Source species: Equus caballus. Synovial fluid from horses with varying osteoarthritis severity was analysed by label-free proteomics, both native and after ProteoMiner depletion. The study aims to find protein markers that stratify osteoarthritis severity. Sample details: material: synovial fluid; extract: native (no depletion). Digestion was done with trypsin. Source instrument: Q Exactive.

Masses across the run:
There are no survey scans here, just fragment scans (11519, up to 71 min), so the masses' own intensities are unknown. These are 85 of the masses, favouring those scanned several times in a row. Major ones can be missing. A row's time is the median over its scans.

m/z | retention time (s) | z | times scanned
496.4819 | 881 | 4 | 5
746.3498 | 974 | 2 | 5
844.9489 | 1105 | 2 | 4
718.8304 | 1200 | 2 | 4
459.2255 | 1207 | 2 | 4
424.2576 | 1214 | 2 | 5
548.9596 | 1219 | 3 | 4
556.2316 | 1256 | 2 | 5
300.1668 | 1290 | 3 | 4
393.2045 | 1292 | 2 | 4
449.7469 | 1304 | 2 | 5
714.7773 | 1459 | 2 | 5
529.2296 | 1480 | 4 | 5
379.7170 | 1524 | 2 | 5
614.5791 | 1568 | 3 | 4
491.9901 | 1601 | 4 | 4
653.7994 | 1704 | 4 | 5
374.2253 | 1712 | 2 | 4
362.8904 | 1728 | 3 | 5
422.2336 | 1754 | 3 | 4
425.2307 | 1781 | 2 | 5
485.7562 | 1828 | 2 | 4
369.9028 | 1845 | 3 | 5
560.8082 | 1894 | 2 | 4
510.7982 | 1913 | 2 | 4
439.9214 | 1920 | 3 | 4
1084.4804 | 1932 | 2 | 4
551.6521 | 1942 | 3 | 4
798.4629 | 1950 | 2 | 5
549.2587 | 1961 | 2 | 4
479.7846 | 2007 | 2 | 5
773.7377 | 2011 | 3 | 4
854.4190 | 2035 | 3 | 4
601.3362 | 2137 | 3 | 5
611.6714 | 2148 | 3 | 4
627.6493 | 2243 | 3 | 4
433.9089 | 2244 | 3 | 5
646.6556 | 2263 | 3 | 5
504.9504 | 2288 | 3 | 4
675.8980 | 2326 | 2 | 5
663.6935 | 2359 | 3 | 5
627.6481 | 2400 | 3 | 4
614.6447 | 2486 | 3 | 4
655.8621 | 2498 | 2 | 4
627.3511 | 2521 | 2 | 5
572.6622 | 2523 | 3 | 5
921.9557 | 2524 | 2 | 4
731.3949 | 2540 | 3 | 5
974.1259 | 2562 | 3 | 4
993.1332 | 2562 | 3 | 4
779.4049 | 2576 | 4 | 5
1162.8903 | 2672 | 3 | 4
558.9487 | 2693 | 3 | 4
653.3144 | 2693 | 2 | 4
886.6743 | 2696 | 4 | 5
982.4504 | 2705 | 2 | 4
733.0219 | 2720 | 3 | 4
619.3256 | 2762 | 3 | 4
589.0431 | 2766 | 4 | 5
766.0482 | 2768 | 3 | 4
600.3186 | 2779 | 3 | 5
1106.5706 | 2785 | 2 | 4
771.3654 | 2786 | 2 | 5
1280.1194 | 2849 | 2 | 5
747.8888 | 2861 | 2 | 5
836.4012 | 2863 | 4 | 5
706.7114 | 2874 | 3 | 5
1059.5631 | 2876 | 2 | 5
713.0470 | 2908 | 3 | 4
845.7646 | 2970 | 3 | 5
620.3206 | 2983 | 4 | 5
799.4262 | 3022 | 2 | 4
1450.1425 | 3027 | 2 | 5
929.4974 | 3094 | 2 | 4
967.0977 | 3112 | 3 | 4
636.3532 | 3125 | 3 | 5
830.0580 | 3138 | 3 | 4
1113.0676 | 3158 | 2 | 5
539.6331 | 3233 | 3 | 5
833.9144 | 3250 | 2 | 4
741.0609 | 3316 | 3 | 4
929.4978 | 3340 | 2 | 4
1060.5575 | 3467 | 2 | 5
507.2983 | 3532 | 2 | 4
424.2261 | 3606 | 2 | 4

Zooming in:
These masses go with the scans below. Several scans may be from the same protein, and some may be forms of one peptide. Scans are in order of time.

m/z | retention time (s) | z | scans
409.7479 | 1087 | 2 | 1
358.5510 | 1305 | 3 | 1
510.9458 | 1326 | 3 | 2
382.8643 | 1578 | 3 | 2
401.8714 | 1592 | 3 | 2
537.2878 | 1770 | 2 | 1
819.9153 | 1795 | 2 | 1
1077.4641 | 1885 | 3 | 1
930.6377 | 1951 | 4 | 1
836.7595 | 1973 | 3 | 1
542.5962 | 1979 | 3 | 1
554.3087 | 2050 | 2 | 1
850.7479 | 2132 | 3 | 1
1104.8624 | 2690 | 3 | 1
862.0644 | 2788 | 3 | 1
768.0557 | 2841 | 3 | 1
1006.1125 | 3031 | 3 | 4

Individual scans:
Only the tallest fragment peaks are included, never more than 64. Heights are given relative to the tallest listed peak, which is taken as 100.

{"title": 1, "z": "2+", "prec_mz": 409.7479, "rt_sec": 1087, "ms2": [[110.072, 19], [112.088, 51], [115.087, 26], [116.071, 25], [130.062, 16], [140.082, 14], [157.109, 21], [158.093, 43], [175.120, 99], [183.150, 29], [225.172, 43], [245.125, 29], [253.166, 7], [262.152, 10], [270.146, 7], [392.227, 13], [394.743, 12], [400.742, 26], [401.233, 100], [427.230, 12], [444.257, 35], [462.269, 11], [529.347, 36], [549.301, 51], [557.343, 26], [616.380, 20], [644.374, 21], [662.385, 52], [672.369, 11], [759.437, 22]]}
Best hit: RLSSLSR (0.99)
Source protein: Coagulation factor XII (F12, F7DGR1)
Peak assignments: 401.233 = parent-17^2+ | 175.120 = y_1 | 662.385 = y_6 | 549.301 = y_5 | 112.088 = Imm-R-17 | 158.093 = y_1-17 | 529.347 = a_5 | 444.257 = b_4 | 245.125 = y_2-17 | 400.742 = parent-18^2+ | 557.343 = b_5 | 157.109 = y_1-18 | 644.374 = b_6 | 616.380 = a_6 | 427.230 = b_4-17 | 462.269 = y_4 | 262.152 = y_2 | 253.166 = b_2-17

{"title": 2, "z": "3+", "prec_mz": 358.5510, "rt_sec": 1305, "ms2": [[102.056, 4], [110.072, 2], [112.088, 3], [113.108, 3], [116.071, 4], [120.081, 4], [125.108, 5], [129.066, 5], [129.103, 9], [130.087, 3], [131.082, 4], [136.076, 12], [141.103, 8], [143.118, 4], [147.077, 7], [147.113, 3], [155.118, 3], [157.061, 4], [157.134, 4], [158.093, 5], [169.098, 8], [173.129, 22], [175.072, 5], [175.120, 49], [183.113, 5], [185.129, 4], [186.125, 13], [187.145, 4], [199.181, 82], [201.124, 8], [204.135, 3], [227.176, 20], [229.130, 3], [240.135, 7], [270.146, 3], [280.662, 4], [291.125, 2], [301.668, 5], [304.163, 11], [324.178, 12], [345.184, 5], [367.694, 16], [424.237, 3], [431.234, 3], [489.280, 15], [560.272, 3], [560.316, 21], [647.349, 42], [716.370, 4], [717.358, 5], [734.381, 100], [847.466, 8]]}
Best hit: ILLSSAK[Carbamidomethyl]ER (0.75)
Source protein: Albumin (ALB, P35747), if the peptide is right
Peak assignments: 734.381 = y_6 | 199.181 = a_2 | 175.120 = y_1 | 647.349 = y_5 | 173.129 = internal-LS-28 | 560.316 = y_4 | 227.176 = b_2 | 367.694 = y_6^2+ | 489.280 = y_3 | 324.178 = y_5^2+ | 304.163 = y_2 | 201.124 = internal-LS | 847.466 = y_7 | 147.077 = internal-SS-28 | 158.093 = y_1-17 | 175.072 = internal-SS | 183.113 = internal-LS-18 | 717.358 = y_6-17 | 280.662 = y_4^2+ | 102.056 = Imm-E | 157.061 = internal-SS-18 | 716.370 = y_6-18 | 112.088 = Imm-R-17 | 424.237 = y_7^2+

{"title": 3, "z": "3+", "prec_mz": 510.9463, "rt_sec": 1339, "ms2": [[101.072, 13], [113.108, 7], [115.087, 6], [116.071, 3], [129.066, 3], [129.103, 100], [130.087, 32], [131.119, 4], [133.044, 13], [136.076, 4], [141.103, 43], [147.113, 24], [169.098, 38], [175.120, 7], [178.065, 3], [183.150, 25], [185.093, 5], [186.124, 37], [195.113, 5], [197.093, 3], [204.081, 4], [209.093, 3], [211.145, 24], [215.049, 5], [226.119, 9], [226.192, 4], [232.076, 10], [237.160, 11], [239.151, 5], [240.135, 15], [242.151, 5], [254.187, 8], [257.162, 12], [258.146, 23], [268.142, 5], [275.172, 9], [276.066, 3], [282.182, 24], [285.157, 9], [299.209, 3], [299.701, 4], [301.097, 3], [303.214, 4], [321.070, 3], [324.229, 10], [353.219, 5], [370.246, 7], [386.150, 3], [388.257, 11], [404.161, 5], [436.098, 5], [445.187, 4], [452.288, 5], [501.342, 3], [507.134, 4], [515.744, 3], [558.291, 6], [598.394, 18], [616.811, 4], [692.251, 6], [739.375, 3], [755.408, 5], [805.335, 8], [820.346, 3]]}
Best hit: [Carbamidomethyl]-LKAC[Carbamidomethyl]C[Carbamidomethyl]DKPLLQK (0.60) / LK[Carbamidomethyl]AC[Carbamidomethyl]C[Carbamidomethyl]DKPLLQK (0.15)
Source protein: Albumin (ALB, P35747), if the peptide is right
Peak assignments (best match): 129.103 = y_1-18 | 141.103 = b_2-18^2+ | 130.087 = y_1-17 | 147.113 = y_1 | 282.182 = b_2-17 | 258.146 = y_2-17 | 598.394 = y_5 | 133.044 = Imm-C(cam) | 101.072 = Imm-Q | 257.162 = y_2-18 | 388.257 = y_3 | 324.229 = internal-PLL | 275.172 = y_2 | 805.335 = b_6 | 370.246 = b_3 | 353.219 = b_3-17 | 452.288 = internal-PLLQ | 404.161 = internal-C[Carbamidomethyl]DK | 436.098 = internal-C[Carbamidomethyl]C[Carbamidomethyl]D | 507.134 = internal-AC[Carbamidomethyl]C[Carbamidomethyl]D | 616.811 = y_10^2+ | 299.701 = y_5^2+ | 299.209 = b_2 | 501.342 = y_4 | 515.744 = b_8^2+

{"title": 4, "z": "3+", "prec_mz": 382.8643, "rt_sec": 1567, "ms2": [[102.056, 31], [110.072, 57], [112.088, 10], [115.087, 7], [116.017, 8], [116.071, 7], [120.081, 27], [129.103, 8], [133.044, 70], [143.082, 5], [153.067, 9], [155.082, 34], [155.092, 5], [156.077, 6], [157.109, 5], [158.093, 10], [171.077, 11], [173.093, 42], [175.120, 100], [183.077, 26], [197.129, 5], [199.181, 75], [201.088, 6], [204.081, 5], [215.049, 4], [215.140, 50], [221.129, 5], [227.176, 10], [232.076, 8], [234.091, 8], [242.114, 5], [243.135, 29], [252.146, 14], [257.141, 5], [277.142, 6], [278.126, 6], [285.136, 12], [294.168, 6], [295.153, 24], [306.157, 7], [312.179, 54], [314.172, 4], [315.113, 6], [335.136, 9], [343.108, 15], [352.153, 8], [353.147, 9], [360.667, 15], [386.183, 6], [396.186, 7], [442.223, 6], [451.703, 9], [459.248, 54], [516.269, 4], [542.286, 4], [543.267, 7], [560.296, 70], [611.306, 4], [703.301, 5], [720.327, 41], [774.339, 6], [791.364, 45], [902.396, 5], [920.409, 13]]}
Best hit: LLEAC[Carbamidomethyl]TFHR (0.99)
Source protein: Serotransferrin (TF, P27425)
Peak assignments: 175.120 = y_1 | 199.181 = a_2 | 560.296 = y_4 | 133.044 = Imm-C(cam) | 110.072 = Imm-H | 459.248 = y_3 | 312.179 = y_2 | 215.140 = internal-LE-28 | 791.364 = y_6 | 173.093 = internal-EA-28 | 720.327 = y_5 | 102.056 = Imm-E | 243.135 = internal-LE | 120.081 = Imm-F | 183.077 = internal-EA-18 | 295.153 = y_2-17 | 360.667 = y_5^2+ | 920.409 = y_7 | 285.136 = internal-FH | 158.093 = y_1-17 | 227.176 = b_2 | 112.088 = Imm-R-17 | 451.703 = y_7-18^2+ | 352.153 = y_5-17^2+ | 232.076 = internal-AC[Carbamidomethyl] | 543.267 = y_4-17 | 396.186 = y_6^2+ | 201.088 = internal-EA | 774.339 = y_6-17 | 294.168 = y_2-18 | 442.223 = y_3-17 | 386.183 = internal-TFH | 204.081 = internal-AC[Carbamidomethyl]-28 | 703.301 = y_5-17 | 157.109 = y_1-18 | 257.141 = internal-FH-28 | 902.396 = y_7-18 | 314.172 = internal-LEA | 542.286 = y_4-18

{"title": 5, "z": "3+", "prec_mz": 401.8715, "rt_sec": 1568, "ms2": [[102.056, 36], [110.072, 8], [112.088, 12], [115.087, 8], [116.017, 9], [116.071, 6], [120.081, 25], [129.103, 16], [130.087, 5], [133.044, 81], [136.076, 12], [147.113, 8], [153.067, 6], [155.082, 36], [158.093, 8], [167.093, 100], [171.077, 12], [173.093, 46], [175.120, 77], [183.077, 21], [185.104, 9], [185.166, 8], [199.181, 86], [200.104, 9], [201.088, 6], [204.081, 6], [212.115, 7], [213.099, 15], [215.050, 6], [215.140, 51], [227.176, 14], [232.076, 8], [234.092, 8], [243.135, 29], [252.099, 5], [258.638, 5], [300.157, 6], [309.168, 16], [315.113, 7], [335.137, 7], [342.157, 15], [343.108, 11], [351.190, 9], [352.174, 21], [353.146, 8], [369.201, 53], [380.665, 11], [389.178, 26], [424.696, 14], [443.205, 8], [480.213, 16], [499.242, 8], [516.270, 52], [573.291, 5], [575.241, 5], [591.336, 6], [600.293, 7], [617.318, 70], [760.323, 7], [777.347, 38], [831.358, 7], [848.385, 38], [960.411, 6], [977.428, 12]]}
Compared with scan 4, this peptide measures about 57.02 Da heavier. Recurring here: scan 4's b_2 and y_1. Shifted by that mass, divided by the ion's charge: scan 4's y_2 to 369.201, y_3 to 516.270, y_4 to 617.318, y_5 to 777.347, y_5^2+ to 389.178.
Best hit: LLEAC[Carbamidomethyl]TFH[Carbamidomethyl]R (0.90)
Source protein: Serotransferrin (TF, P27425)
Peak assignments: 199.181 = a_2 | 133.044 = Imm-C(cam) | 175.120 = y_1 | 617.318 = y_4 | 369.201 = y_2 | 516.270 = y_3 | 215.140 = internal-LE-28 | 173.093 = internal-EA-28 | 777.347 = y_5 | 848.385 = y_6 | 102.056 = Imm-E | 243.135 = internal-LE | 389.178 = y_5^2+ | 120.081 = Imm-F | 183.077 = internal-EA-18 | 352.174 = y_2-17 | 480.213 = y_7-18^2+ | 342.157 = internal-FH[Carbamidomethyl] | 424.696 = y_6^2+ | 227.176 = b_2 | 112.088 = Imm-R-17 | 977.428 = y_7 | 380.665 = y_5-17^2+ | 351.190 = y_2-18 | 185.104 = y_2^2+ | 110.072 = Imm-H | 443.205 = internal-TFH[Carbamidomethyl] | 158.093 = y_1-17 | 232.076 = internal-AC[Carbamidomethyl] | 499.242 = y_3-17 | 600.293 = y_4-17 | 831.358 = y_6-17 | 760.323 = y_5-17 | 300.157 = y_4-18^2+ | 204.081 = internal-AC[Carbamidomethyl]-28 | 201.088 = internal-EA | 960.411 = y_7-17 | 258.638 = y_3^2+

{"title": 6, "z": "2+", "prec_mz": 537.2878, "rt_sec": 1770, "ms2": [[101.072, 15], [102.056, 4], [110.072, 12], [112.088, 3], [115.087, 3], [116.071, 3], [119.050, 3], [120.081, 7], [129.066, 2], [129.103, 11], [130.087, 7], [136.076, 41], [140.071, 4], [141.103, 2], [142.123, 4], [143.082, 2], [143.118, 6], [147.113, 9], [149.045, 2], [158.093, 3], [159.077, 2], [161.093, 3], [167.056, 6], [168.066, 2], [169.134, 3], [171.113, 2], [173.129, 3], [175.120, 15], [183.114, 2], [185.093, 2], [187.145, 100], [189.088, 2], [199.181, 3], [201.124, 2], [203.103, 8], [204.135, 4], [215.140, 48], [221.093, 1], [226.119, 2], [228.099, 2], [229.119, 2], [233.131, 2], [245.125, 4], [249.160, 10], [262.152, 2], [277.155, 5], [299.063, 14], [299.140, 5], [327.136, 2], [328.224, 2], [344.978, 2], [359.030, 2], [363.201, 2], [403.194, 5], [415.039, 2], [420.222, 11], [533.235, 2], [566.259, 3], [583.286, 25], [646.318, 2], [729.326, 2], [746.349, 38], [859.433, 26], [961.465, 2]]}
Best hit: TLLYEVGTR, carrying a sodium ion in place of a proton (+21.982 Da) at an undetermined site (0.90)
Source protein: Immunoglobulin V-set domain-containing protein (A0A3Q2HVD6)
Peak assignments: 187.145 = a_2 | 215.140 = b_2 | 136.076 = Imm-Y | 746.349 = y_6 | 859.433 = y_7 | 583.286 = y_5 | 175.120 = y_1 | 249.160 = internal-LY-28 | 277.155 = internal-LY | 158.093 = y_1-17 | 112.088 = Imm-R-17 | 566.259 = y_5-17 | 328.224 = b_3 | 159.077 = internal-GT | 729.326 = y_6-17

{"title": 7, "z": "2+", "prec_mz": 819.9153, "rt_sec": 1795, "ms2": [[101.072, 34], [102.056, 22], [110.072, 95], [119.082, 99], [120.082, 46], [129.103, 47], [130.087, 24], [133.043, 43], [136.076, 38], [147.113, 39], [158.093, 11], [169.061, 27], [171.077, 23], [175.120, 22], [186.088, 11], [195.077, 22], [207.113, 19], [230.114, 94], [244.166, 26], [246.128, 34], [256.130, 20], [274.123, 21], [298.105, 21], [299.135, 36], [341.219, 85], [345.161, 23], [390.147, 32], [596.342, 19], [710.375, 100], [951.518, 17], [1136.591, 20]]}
Best hit: TQC[Carbamidomethyl]LANLQPTTTYK (0.90)
Source protein: Serotransferrin (TF, P27425)
Peak assignments: 710.375 = y_6 | 230.114 = b_2 | 129.103 = y_1-18 | 133.043 = Imm-C(cam) | 147.113 = y_1 | 136.076 = Imm-Y | 101.072 = Imm-Q | 390.147 = b_3 | 130.087 = y_1-17 | 345.161 = internal-C[Carbamidomethyl]LA | 1136.591 = y_10 | 951.518 = y_8

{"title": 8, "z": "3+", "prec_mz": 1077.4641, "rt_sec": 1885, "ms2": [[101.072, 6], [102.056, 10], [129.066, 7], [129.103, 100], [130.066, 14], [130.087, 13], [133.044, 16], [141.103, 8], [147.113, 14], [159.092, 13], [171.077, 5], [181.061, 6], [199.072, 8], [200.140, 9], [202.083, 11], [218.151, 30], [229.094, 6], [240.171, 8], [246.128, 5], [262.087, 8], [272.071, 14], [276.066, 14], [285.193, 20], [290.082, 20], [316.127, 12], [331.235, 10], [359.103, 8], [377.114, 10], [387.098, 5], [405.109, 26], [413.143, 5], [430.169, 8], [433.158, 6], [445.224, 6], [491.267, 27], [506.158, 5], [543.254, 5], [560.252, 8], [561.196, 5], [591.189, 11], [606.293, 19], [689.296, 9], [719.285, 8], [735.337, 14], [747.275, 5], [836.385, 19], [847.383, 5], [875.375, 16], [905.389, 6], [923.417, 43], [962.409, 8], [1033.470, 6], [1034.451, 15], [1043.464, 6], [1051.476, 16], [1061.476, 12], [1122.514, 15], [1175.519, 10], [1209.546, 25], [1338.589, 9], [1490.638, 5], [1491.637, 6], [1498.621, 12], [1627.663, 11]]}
Best hit: [Carbamidomethyl]-VKC[Carbamidomethyl]DEWSVNSGGNIEC[Carbamidomethyl]ESAQSTEDC[Carbamidomethyl]IAK (0.70)
Source protein: Serotransferrin (TF, P27425), if the peptide is right
Peak assignments: 129.103 = a_1 | 923.417 = y_8 | 218.151 = y_2 | 491.267 = y_4 | 405.109 = internal-C[Carbamidomethyl]DE | 1209.546 = y_11 | 285.193 = b_2 | 290.082 = internal-EC[Carbamidomethyl] | 606.293 = y_5 | 836.385 = y_7 | 1051.476 = y_9 | 133.044 = Imm-C(cam) | 875.375 = b_6 | 1122.514 = y_10 | 1034.451 = y_9-17 | 276.066 = internal-C[Carbamidomethyl]D | 147.113 = y_1 | 735.337 = y_6 | 272.071 = internal-EC[Carbamidomethyl]-18 | 130.087 = y_1-17 | 159.092 = Imm-W | 1061.476 = b_8 | 1498.621 = y_13 | 316.127 = internal-NSGG | 202.083 = internal-NS | 1627.663 = y_14 | 591.189 = internal-C[Carbamidomethyl]DEW | 377.114 = internal-C[Carbamidomethyl]ES | 1175.519 = b_9 | 331.235 = y_3 | 102.056 = Imm-E | 200.140 = y_2-18 | 689.296 = b_5 | 1338.589 = y_12 | 560.252 = b_4 | 359.103 = internal-C[Carbamidomethyl]ES-18 | 262.087 = internal-EC[Carbamidomethyl]-28 | 962.409 = b_7 | 101.072 = Imm-Q | 1033.470 = y_9-18 | 1491.637 = b_13 isotope | 229.094 = internal-GGN | 445.224 = b_3 | 1043.464 = b_8-18 | 433.158 = internal-STED | 506.158 = internal-EC[Carbamidomethyl]ES | 1490.638 = b_13 | 847.383 = a_6 | 387.098 = internal-C[Carbamidomethyl]DE-18

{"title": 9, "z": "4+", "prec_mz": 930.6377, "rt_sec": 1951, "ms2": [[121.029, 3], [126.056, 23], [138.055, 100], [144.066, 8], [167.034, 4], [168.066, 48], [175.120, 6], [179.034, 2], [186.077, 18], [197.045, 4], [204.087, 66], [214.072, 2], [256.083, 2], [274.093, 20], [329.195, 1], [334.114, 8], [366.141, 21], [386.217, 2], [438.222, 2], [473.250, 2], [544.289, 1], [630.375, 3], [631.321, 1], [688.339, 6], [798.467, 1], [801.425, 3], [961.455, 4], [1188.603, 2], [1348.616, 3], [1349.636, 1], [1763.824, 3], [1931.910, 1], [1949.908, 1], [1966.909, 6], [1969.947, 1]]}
Best hit: NSTLC[Carbamidomethyl]NLC[Carbamidomethyl]IGSASGPGR plus an N-glycan near 1956 Da; its composition is open (0.90)
Source protein: Serotransferrin (TF, P27425)
Peak assignments: 138.055 = oxonium HexNAc fragment | 204.087 = oxonium HexNAc | 168.066 = oxonium HexNAc-2H2O | 366.141 = oxonium HexHexNAc | 186.077 = oxonium HexNAc-H2O | 144.066 = oxonium HexNAc fragment | 1966.909 = Y1 | 688.339 = y_8 | 175.120 = y_1 | 961.455 = y_10 | 1763.824 = Y0 | 1348.616 = y_13 | 801.425 = y_9 | 386.217 = y_4 | 473.250 = y_5 | 329.195 = y_3 | 631.321 = y_7 | 544.289 = y_6

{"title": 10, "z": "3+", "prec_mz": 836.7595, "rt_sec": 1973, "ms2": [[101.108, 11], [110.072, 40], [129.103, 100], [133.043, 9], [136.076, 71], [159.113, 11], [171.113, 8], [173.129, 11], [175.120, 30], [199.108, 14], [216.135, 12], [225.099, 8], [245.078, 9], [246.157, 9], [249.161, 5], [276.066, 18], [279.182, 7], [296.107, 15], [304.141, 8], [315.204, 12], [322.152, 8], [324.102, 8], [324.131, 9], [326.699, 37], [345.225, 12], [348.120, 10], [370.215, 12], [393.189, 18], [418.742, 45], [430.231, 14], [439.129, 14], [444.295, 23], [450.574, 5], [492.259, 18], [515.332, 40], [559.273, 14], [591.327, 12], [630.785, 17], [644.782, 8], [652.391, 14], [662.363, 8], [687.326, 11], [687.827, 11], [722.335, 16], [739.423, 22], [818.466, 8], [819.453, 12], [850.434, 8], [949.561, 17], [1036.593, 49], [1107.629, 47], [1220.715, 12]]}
Best hit: KSVDEYKDC[Carbamidomethyl]YLASIPSHAVVAR (0.99)
Source protein: Serotransferrin (TF, P27425)
Peak assignments: 136.076 = Imm-Y | 1036.593 = y_10 | 1107.629 = y_11 | 418.742 = y_8^2+ | 110.072 = Imm-H | 515.332 = y_5 | 326.699 = y_6^2+ | 175.120 = y_1 | 444.295 = y_4 | 739.423 = y_7 | 276.066 = internal-DC[Carbamidomethyl] | 393.189 = internal-PSHA | 492.259 = internal-PSHAV | 949.561 = y_9 | 722.335 = b_6 | 296.107 = internal-C[Carbamidomethyl]Y-28 | 430.231 = b_4 | 559.273 = b_5 | 652.391 = y_6 | 439.129 = internal-DC[Carbamidomethyl]Y | 199.108 = b_2-17 | 370.215 = y_7^2+ | 819.453 = y_8-17 | 1220.715 = y_12 | 315.204 = b_3 | 591.327 = internal-PSHAVV | 216.135 = b_2 | 345.225 = y_3 | 101.108 = a_1 | 246.157 = y_2 | 133.043 = Imm-C(cam) | 245.078 = internal-DE | 644.782 = b_10^2+ | 850.434 = b_7 | 324.102 = internal-C[Carbamidomethyl]Y | 818.466 = y_8-18 | 171.113 = internal-AV | 225.099 = internal-SH | 322.152 = internal-PSH | 304.141 = internal-PSH-18

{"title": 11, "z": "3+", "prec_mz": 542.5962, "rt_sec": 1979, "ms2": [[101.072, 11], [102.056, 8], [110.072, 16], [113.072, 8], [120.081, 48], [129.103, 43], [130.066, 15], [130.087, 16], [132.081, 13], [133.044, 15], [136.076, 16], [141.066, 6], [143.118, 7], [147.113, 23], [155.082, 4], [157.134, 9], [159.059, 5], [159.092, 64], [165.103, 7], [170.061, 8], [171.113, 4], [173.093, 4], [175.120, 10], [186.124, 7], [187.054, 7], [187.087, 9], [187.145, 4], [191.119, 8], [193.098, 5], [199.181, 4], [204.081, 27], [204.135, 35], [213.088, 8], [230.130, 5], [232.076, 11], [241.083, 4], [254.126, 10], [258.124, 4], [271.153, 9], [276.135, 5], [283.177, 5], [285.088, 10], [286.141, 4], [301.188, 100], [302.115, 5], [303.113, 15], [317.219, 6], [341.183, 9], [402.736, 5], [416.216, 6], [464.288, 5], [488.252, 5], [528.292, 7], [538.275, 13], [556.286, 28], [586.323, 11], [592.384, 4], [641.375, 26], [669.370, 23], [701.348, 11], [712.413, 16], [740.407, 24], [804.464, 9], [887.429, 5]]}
Best hit: C[Carbamidomethyl]AAFQEDPDKFLGK (0.99)
Source protein: Albumin (ALB, P35747)
Peak assignments: 120.081 = Imm-F | 129.103 = y_1-18 | 204.135 = y_2 | 204.081 = a_2 | 147.113 = y_1 | 130.087 = y_1-17 | 133.044 = a_1 | 303.113 = b_3 | 101.072 = Imm-Q | 232.076 = b_2 | 804.464 = y_7 | 341.183 = internal-PDK | 102.056 = Imm-E | 186.124 = y_2-18 | 317.219 = y_3 | 402.736 = y_7^2+ | 488.252 = internal-PDKF | 464.288 = y_4 | 592.384 = y_5

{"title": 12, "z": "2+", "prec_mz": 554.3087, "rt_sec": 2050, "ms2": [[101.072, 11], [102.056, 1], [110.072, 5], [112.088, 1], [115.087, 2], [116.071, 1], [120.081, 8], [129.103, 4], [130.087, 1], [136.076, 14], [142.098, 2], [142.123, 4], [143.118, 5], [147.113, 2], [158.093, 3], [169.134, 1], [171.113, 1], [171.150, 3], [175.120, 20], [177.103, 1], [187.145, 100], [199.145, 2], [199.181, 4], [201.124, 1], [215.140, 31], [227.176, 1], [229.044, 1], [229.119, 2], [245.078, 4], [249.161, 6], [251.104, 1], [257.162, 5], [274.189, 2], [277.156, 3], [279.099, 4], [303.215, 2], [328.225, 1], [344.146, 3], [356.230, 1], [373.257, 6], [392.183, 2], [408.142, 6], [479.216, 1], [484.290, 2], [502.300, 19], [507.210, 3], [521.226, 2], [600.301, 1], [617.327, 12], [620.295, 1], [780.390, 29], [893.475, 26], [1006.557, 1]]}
Best hit: TLLDYNIQK (0.45) / TLLYDNIQK (0.25)
Peak assignments (best match): 187.145 = a_2 | 215.140 = b_2 | 780.390 = y_6 | 893.475 = y_7 | 502.300 = y_4 | 136.076 = Imm-Y | 101.072 = Imm-Q | 257.162 = y_2-18 | 129.103 = y_1-18 | 279.099 = internal-DY | 199.181 = internal-LL-28 | 392.183 = internal-LDY | 484.290 = y_4-18 | 229.119 = internal-LD | 147.113 = y_1 | 130.087 = y_1-17 | 227.176 = internal-LL | 1006.557 = y_8 | 201.124 = internal-LD-28 | 251.104 = internal-DY-28 | 328.225 = b_3

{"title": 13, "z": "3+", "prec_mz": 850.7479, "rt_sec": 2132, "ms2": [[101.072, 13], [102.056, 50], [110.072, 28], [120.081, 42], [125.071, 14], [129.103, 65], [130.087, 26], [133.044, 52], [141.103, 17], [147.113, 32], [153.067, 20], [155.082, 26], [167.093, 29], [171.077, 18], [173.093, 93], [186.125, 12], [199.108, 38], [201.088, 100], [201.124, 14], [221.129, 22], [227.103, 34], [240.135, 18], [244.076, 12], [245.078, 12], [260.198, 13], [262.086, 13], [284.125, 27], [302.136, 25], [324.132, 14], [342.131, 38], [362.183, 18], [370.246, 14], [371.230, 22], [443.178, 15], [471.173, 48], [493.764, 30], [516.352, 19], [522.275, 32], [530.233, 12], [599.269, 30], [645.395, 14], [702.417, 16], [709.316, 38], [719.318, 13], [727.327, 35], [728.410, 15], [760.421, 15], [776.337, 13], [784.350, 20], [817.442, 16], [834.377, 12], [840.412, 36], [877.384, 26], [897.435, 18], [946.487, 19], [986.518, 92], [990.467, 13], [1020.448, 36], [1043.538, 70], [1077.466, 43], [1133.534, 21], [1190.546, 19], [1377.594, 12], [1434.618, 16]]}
Best hit: AETFTFHADIC[Carbamidomethyl]TLPE[Carbamidomethyl]DEKQIK (0.25) / AETFTFHADIC[Carbamidomethyl]TLPEDE[Carbamidomethyl]KQIK (0.25) / AETFTFHADIC[Carbamidomethyl]TLPED[Carbamidomethyl]EKQIK (0.15)
Source protein: Albumin (ALB, P35747), if the peptide is right
Peak assignments (best match): 201.088 = b_2 | 173.093 = a_2 | 1043.538 = y_8 | 129.103 = y_1-18 | 133.044 = Imm-C(cam) | 102.056 = Imm-E | 120.081 = Imm-F | 1020.448 = b_9 | 522.275 = y_8^2+ | 147.113 = y_1 | 110.072 = Imm-H | 284.125 = b_3-18 | 130.087 = y_1-17 | 302.136 = b_3 | 371.230 = y_3-17 | 1133.534 = b_10 | 784.350 = internal-PE[Carbamidomethyl]DEKQ | 516.352 = y_4 | 946.487 = y_7 | 760.421 = y_6 | 645.395 = y_5 | 370.246 = y_3-18 | 324.132 = internal-HAD | 101.072 = Imm-Q | 260.198 = y_2 | 834.377 = b_7

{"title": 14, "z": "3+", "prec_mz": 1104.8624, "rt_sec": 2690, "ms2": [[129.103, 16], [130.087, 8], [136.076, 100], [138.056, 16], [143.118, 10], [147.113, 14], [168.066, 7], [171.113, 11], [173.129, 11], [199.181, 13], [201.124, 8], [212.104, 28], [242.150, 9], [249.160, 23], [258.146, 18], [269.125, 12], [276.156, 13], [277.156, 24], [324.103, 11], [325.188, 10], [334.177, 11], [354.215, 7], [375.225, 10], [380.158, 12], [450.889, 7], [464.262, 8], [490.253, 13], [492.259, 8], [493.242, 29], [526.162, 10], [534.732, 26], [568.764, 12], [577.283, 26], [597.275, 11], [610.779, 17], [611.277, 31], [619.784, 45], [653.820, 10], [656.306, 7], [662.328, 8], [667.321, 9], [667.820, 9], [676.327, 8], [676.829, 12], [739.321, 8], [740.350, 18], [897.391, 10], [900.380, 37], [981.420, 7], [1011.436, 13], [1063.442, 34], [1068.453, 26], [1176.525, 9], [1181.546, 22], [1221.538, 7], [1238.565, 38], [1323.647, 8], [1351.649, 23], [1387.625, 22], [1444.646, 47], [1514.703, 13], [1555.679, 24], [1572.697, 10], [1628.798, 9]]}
Best hit: SLGPHSC[Carbamidomethyl]SANGLGLYLIQGPNLYC[Carbamidomethyl]YSDVEK (0.99)
Source protein: Hemopexin (HPX, F6X1I8)
Peak assignments: 136.076 = Imm-Y | 1444.646 = y_12 | 619.784 = b_13^2+ | 1238.565 = b_13 | 900.380 = y_7 | 1063.442 = y_8 | 611.277 = b_13-17^2+ | 212.104 = internal-PN | 534.732 = b_11^2+ | 577.283 = y_5 | 1068.453 = b_11 | 277.156 = internal-LY | 1555.679 = y_13-17 | 1351.649 = b_14 | 249.160 = internal-LY-28 | 1181.546 = b_12 | 1387.625 = y_11 | 740.350 = y_6 | 258.146 = b_3 | 610.779 = b_13-18^2+ | 129.103 = y_1-18 | 147.113 = y_1 | 1011.436 = b_10 | 276.156 = y_2 | 490.253 = y_4 | 1514.703 = b_15 | 269.125 = internal-GPN | 676.829 = b_14^2+ isotope | 334.177 = internal-GLY | 324.103 = internal-YC[Carbamidomethyl] | 173.129 = a_2 | 171.113 = internal-LG | 325.188 = internal-PNL | 526.162 = internal-C[Carbamidomethyl]YSD | 375.225 = y_3 | 897.391 = b_9 | 1572.697 = y_13 | 143.118 = internal-LG-28 | 1176.525 = y_9 | 667.820 = b_14-17^2+ | 667.321 = b_14-18^2+ | 242.150 = internal-IQ | 130.087 = y_1-17 | 201.124 = b_2 | 676.327 = b_14^2+ | 1323.647 = a_14 | 464.262 = a_5 | 492.259 = b_5 | 739.321 = b_7 | 1221.538 = b_13-17

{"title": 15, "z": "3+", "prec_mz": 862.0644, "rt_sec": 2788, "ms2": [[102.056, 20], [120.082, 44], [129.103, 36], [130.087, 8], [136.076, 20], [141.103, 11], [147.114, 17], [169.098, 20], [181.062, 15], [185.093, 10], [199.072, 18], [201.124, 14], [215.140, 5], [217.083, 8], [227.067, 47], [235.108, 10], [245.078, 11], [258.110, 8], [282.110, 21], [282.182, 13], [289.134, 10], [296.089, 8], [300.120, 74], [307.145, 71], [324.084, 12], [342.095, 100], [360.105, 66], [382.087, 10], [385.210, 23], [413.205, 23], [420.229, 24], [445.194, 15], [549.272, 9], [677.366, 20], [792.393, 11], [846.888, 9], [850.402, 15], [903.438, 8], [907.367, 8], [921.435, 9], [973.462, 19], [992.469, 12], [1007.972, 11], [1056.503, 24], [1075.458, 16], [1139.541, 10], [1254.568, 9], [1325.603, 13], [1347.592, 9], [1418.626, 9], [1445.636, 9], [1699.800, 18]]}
Best hit: EDDLPSDLPALAADFAEDKEIC[Carbamidomethyl]K and a sodium ion in place of a proton (+21.982 Da), position not fixed by the fragments (0.90)
Source protein: Albumin (ALB, P35747)
Peak assignments: 342.095 = b_3-18 | 300.120 = internal-PSD | 307.145 = y_2 | 360.105 = b_3 | 227.067 = b_2-18 | 120.082 = Imm-F | 129.103 = y_1-18 | 1056.503 = y_19^2+ | 420.229 = y_3 | 413.205 = internal-DLPS | 282.110 = internal-PSD-18 | 677.366 = y_5 | 169.098 = internal-PA | 102.056 = a_1 | 1699.800 = y_15 | 147.114 = y_1 | 850.402 = y_15^2+ | 282.182 = internal-LPA | 992.469 = y_8 | 792.393 = y_6 | 245.078 = b_2 | 1007.972 = y_18^2+ | 141.103 = internal-PA-28 | 185.093 = internal-PS | 1139.541 = y_9 | 289.134 = y_2-18 | 549.272 = y_4 | 1347.592 = y_11 | 1445.636 = b_14 | 1418.626 = y_12 | 921.435 = y_7 | 130.087 = y_1-17 | 217.083 = a_2 | 903.438 = y_7-18

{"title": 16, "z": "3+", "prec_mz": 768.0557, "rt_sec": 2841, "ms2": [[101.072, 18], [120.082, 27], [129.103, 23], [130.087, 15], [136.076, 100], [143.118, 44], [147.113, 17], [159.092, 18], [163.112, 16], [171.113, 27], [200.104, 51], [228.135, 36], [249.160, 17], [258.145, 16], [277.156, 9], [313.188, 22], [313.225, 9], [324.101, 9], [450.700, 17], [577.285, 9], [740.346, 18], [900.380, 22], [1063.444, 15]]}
Relative to scan 14, the neutral mass is about 1010.42 Da lighter. The peaks in common include scan 14's y_1, y_5, y_6, y_7 and y_8.
Best hit: GLGLYLIQGPNLYC[Carbamidomethyl]YSDVEK (0.90)
Source protein: Hemopexin (HPX, F6X1I8)
Peak assignments: 136.076 = Imm-Y | 143.118 = a_2 | 228.135 = b_3 | 171.113 = b_2 | 129.103 = y_1-18 | 900.380 = y_7 | 101.072 = Imm-Q | 740.346 = y_6 | 249.160 = internal-LY-28 | 147.113 = y_1 | 258.145 = y_2-18 | 1063.444 = y_8 | 130.087 = y_1-17 | 277.156 = internal-LY | 577.285 = y_5 | 324.101 = internal-YC[Carbamidomethyl]

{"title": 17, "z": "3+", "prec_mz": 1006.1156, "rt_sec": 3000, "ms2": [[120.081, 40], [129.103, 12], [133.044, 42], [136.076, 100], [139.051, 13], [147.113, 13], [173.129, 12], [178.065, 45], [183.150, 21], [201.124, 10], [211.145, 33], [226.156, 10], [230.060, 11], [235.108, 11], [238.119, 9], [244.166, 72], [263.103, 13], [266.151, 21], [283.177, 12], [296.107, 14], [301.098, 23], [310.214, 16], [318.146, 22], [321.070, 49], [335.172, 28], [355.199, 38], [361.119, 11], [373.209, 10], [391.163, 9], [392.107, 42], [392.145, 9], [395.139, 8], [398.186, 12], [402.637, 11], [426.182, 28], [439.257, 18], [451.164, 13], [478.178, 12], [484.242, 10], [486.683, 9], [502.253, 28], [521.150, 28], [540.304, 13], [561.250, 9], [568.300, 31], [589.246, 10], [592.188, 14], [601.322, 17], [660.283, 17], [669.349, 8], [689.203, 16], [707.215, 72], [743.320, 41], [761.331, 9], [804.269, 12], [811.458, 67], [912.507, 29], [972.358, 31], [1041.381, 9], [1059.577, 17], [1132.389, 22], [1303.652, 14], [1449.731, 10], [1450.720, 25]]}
Best hit: C[Carbamidomethyl]C[Carbamidomethyl]AEADPPAC[Carbamidomethyl]YATVFDQ[Deamidated]FTPLVEEPK (0.55) / C[Carbamidomethyl]C[Carbamidomethyl]AEADPPAC[Carbamidomethyl]YATVFDQFTPLVEEPK picked at isotope +1 (0.45)
Source protein: a variant or close relative of Albumin (ALB, P35747)
Peak assignments (best match): 136.076 = Imm-Y | 707.215 = b_6 | 244.166 = y_2 | 811.458 = y_7 | 321.070 = b_2 | 392.107 = b_3 | 133.044 = a_1 | 120.081 = Imm-F | 355.199 = y_3-18 | 211.145 = internal-PL | 972.358 = b_9 | 568.300 = internal-PLVEE | 912.507 = y_8 | 426.182 = internal-PPAC[Carbamidomethyl] | 502.253 = y_4 | 521.150 = b_4 | 1450.720 = y_12 | 1132.389 = b_10 | 266.151 = internal-PPA | 183.150 = internal-PL-28 | 439.257 = internal-PLVE | 601.322 = y_5 | 660.283 = internal-PPAC[Carbamidomethyl]YA | 1059.577 = y_9 | 310.214 = internal-PLV | 689.203 = b_6-18 | 592.188 = b_5 | 1303.652 = y_11 | 147.113 = y_1 | 263.103 = internal-FD | 804.269 = b_7 | 129.103 = y_1-18 | 173.129 = internal-TV-28 | 361.119 = internal-C[Carbamidomethyl]AE | 235.108 = internal-YA | 373.209 = y_3 | 484.242 = y_4-18 | 226.156 = y_2-18 | 201.124 = internal-TV | 589.246 = internal-PPAC[Carbamidomethyl]Y | 392.145 = internal-FDQ[Deamidated] | 395.139 = internal-AC[Carbamidomethyl]Y

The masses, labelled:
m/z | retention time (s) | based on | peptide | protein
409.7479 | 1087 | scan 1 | RLSSLSR | F12
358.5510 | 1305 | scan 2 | ILLSSAK[Carbamidomethyl]ER (uncertain) | ALB, if the peptide is right
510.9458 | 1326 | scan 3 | [Carbamidomethyl]-LKAC[Carbamidomethyl]C[Carbamidomethyl]DKPLLQK (uncertain) | ALB, if the peptide is right
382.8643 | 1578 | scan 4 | LLEAC[Carbamidomethyl]TFHR | TF
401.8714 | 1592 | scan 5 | LLEAC[Carbamidomethyl]TFH[Carbamidomethyl]R | TF
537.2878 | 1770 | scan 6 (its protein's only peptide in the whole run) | TLLYEVGTR + a sodium ion in place of a proton (+21.982 Da) (site open) | Immunoglobulin V-set domain-containing protein (A0A3Q2HVD6) (rests on one peptide)
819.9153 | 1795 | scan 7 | TQC[Carbamidomethyl]LANLQPTTTYK | TF
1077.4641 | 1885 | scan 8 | [Carbamidomethyl]-VKC[Carbamidomethyl]DEWSVNSGGNIEC[Carbamidomethyl]ESAQSTEDC[Carbamidomethyl]IAK (uncertain) | TF, if the peptide is right
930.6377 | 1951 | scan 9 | NSTLC[Carbamidomethyl]NLC[Carbamidomethyl]IGSASGPGR with an N-glycan of about 1956 Da, composition not settled | TF
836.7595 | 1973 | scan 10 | KSVDEYKDC[Carbamidomethyl]YLASIPSHAVVAR | TF
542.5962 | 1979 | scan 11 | C[Carbamidomethyl]AAFQEDPDKFLGK | ALB
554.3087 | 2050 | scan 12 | TLLDYNIQK (only a guess) | -
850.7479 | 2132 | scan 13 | AETFTFHADIC[Carbamidomethyl]TLPE[Carbamidomethyl]DEKQIK (only a guess) | ALB, if the peptide is right
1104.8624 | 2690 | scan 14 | SLGPHSC[Carbamidomethyl]SANGLGLYLIQGPNLYC[Carbamidomethyl]YSDVEK | HPX
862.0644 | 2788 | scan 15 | EDDLPSDLPALAADFAEDKEIC[Carbamidomethyl]K plus a sodium ion in place of a proton (+21.982 Da), site not determined | ALB
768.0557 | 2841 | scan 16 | GLGLYLIQGPNLYC[Carbamidomethyl]YSDVEK | HPX
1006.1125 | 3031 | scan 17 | C[Carbamidomethyl]C[Carbamidomethyl]AEADPPAC[Carbamidomethyl]YATVFDQ[Deamidated]FTPLVEEPK (uncertain) | a variant or close relative of ALB

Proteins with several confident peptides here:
- Scans 4, 5, 7, 9 and 10: 4 peptides of Serotransferrin (TF, P27425). These scans cover residues 254-275, 515-531, 662-675 and 697-705 of its 706 residues. Scan 8 may belong here too.
- Scans 11, 15 and 17: 3 peptides of Albumin (ALB, P35747) or of its close relatives. Scans 2, 3 and 13 may belong here too.
- Scans 14 and 16: 2 peptides of Hemopexin (HPX, F6X1I8). These scans cover residues 412-441 of its 462 residues.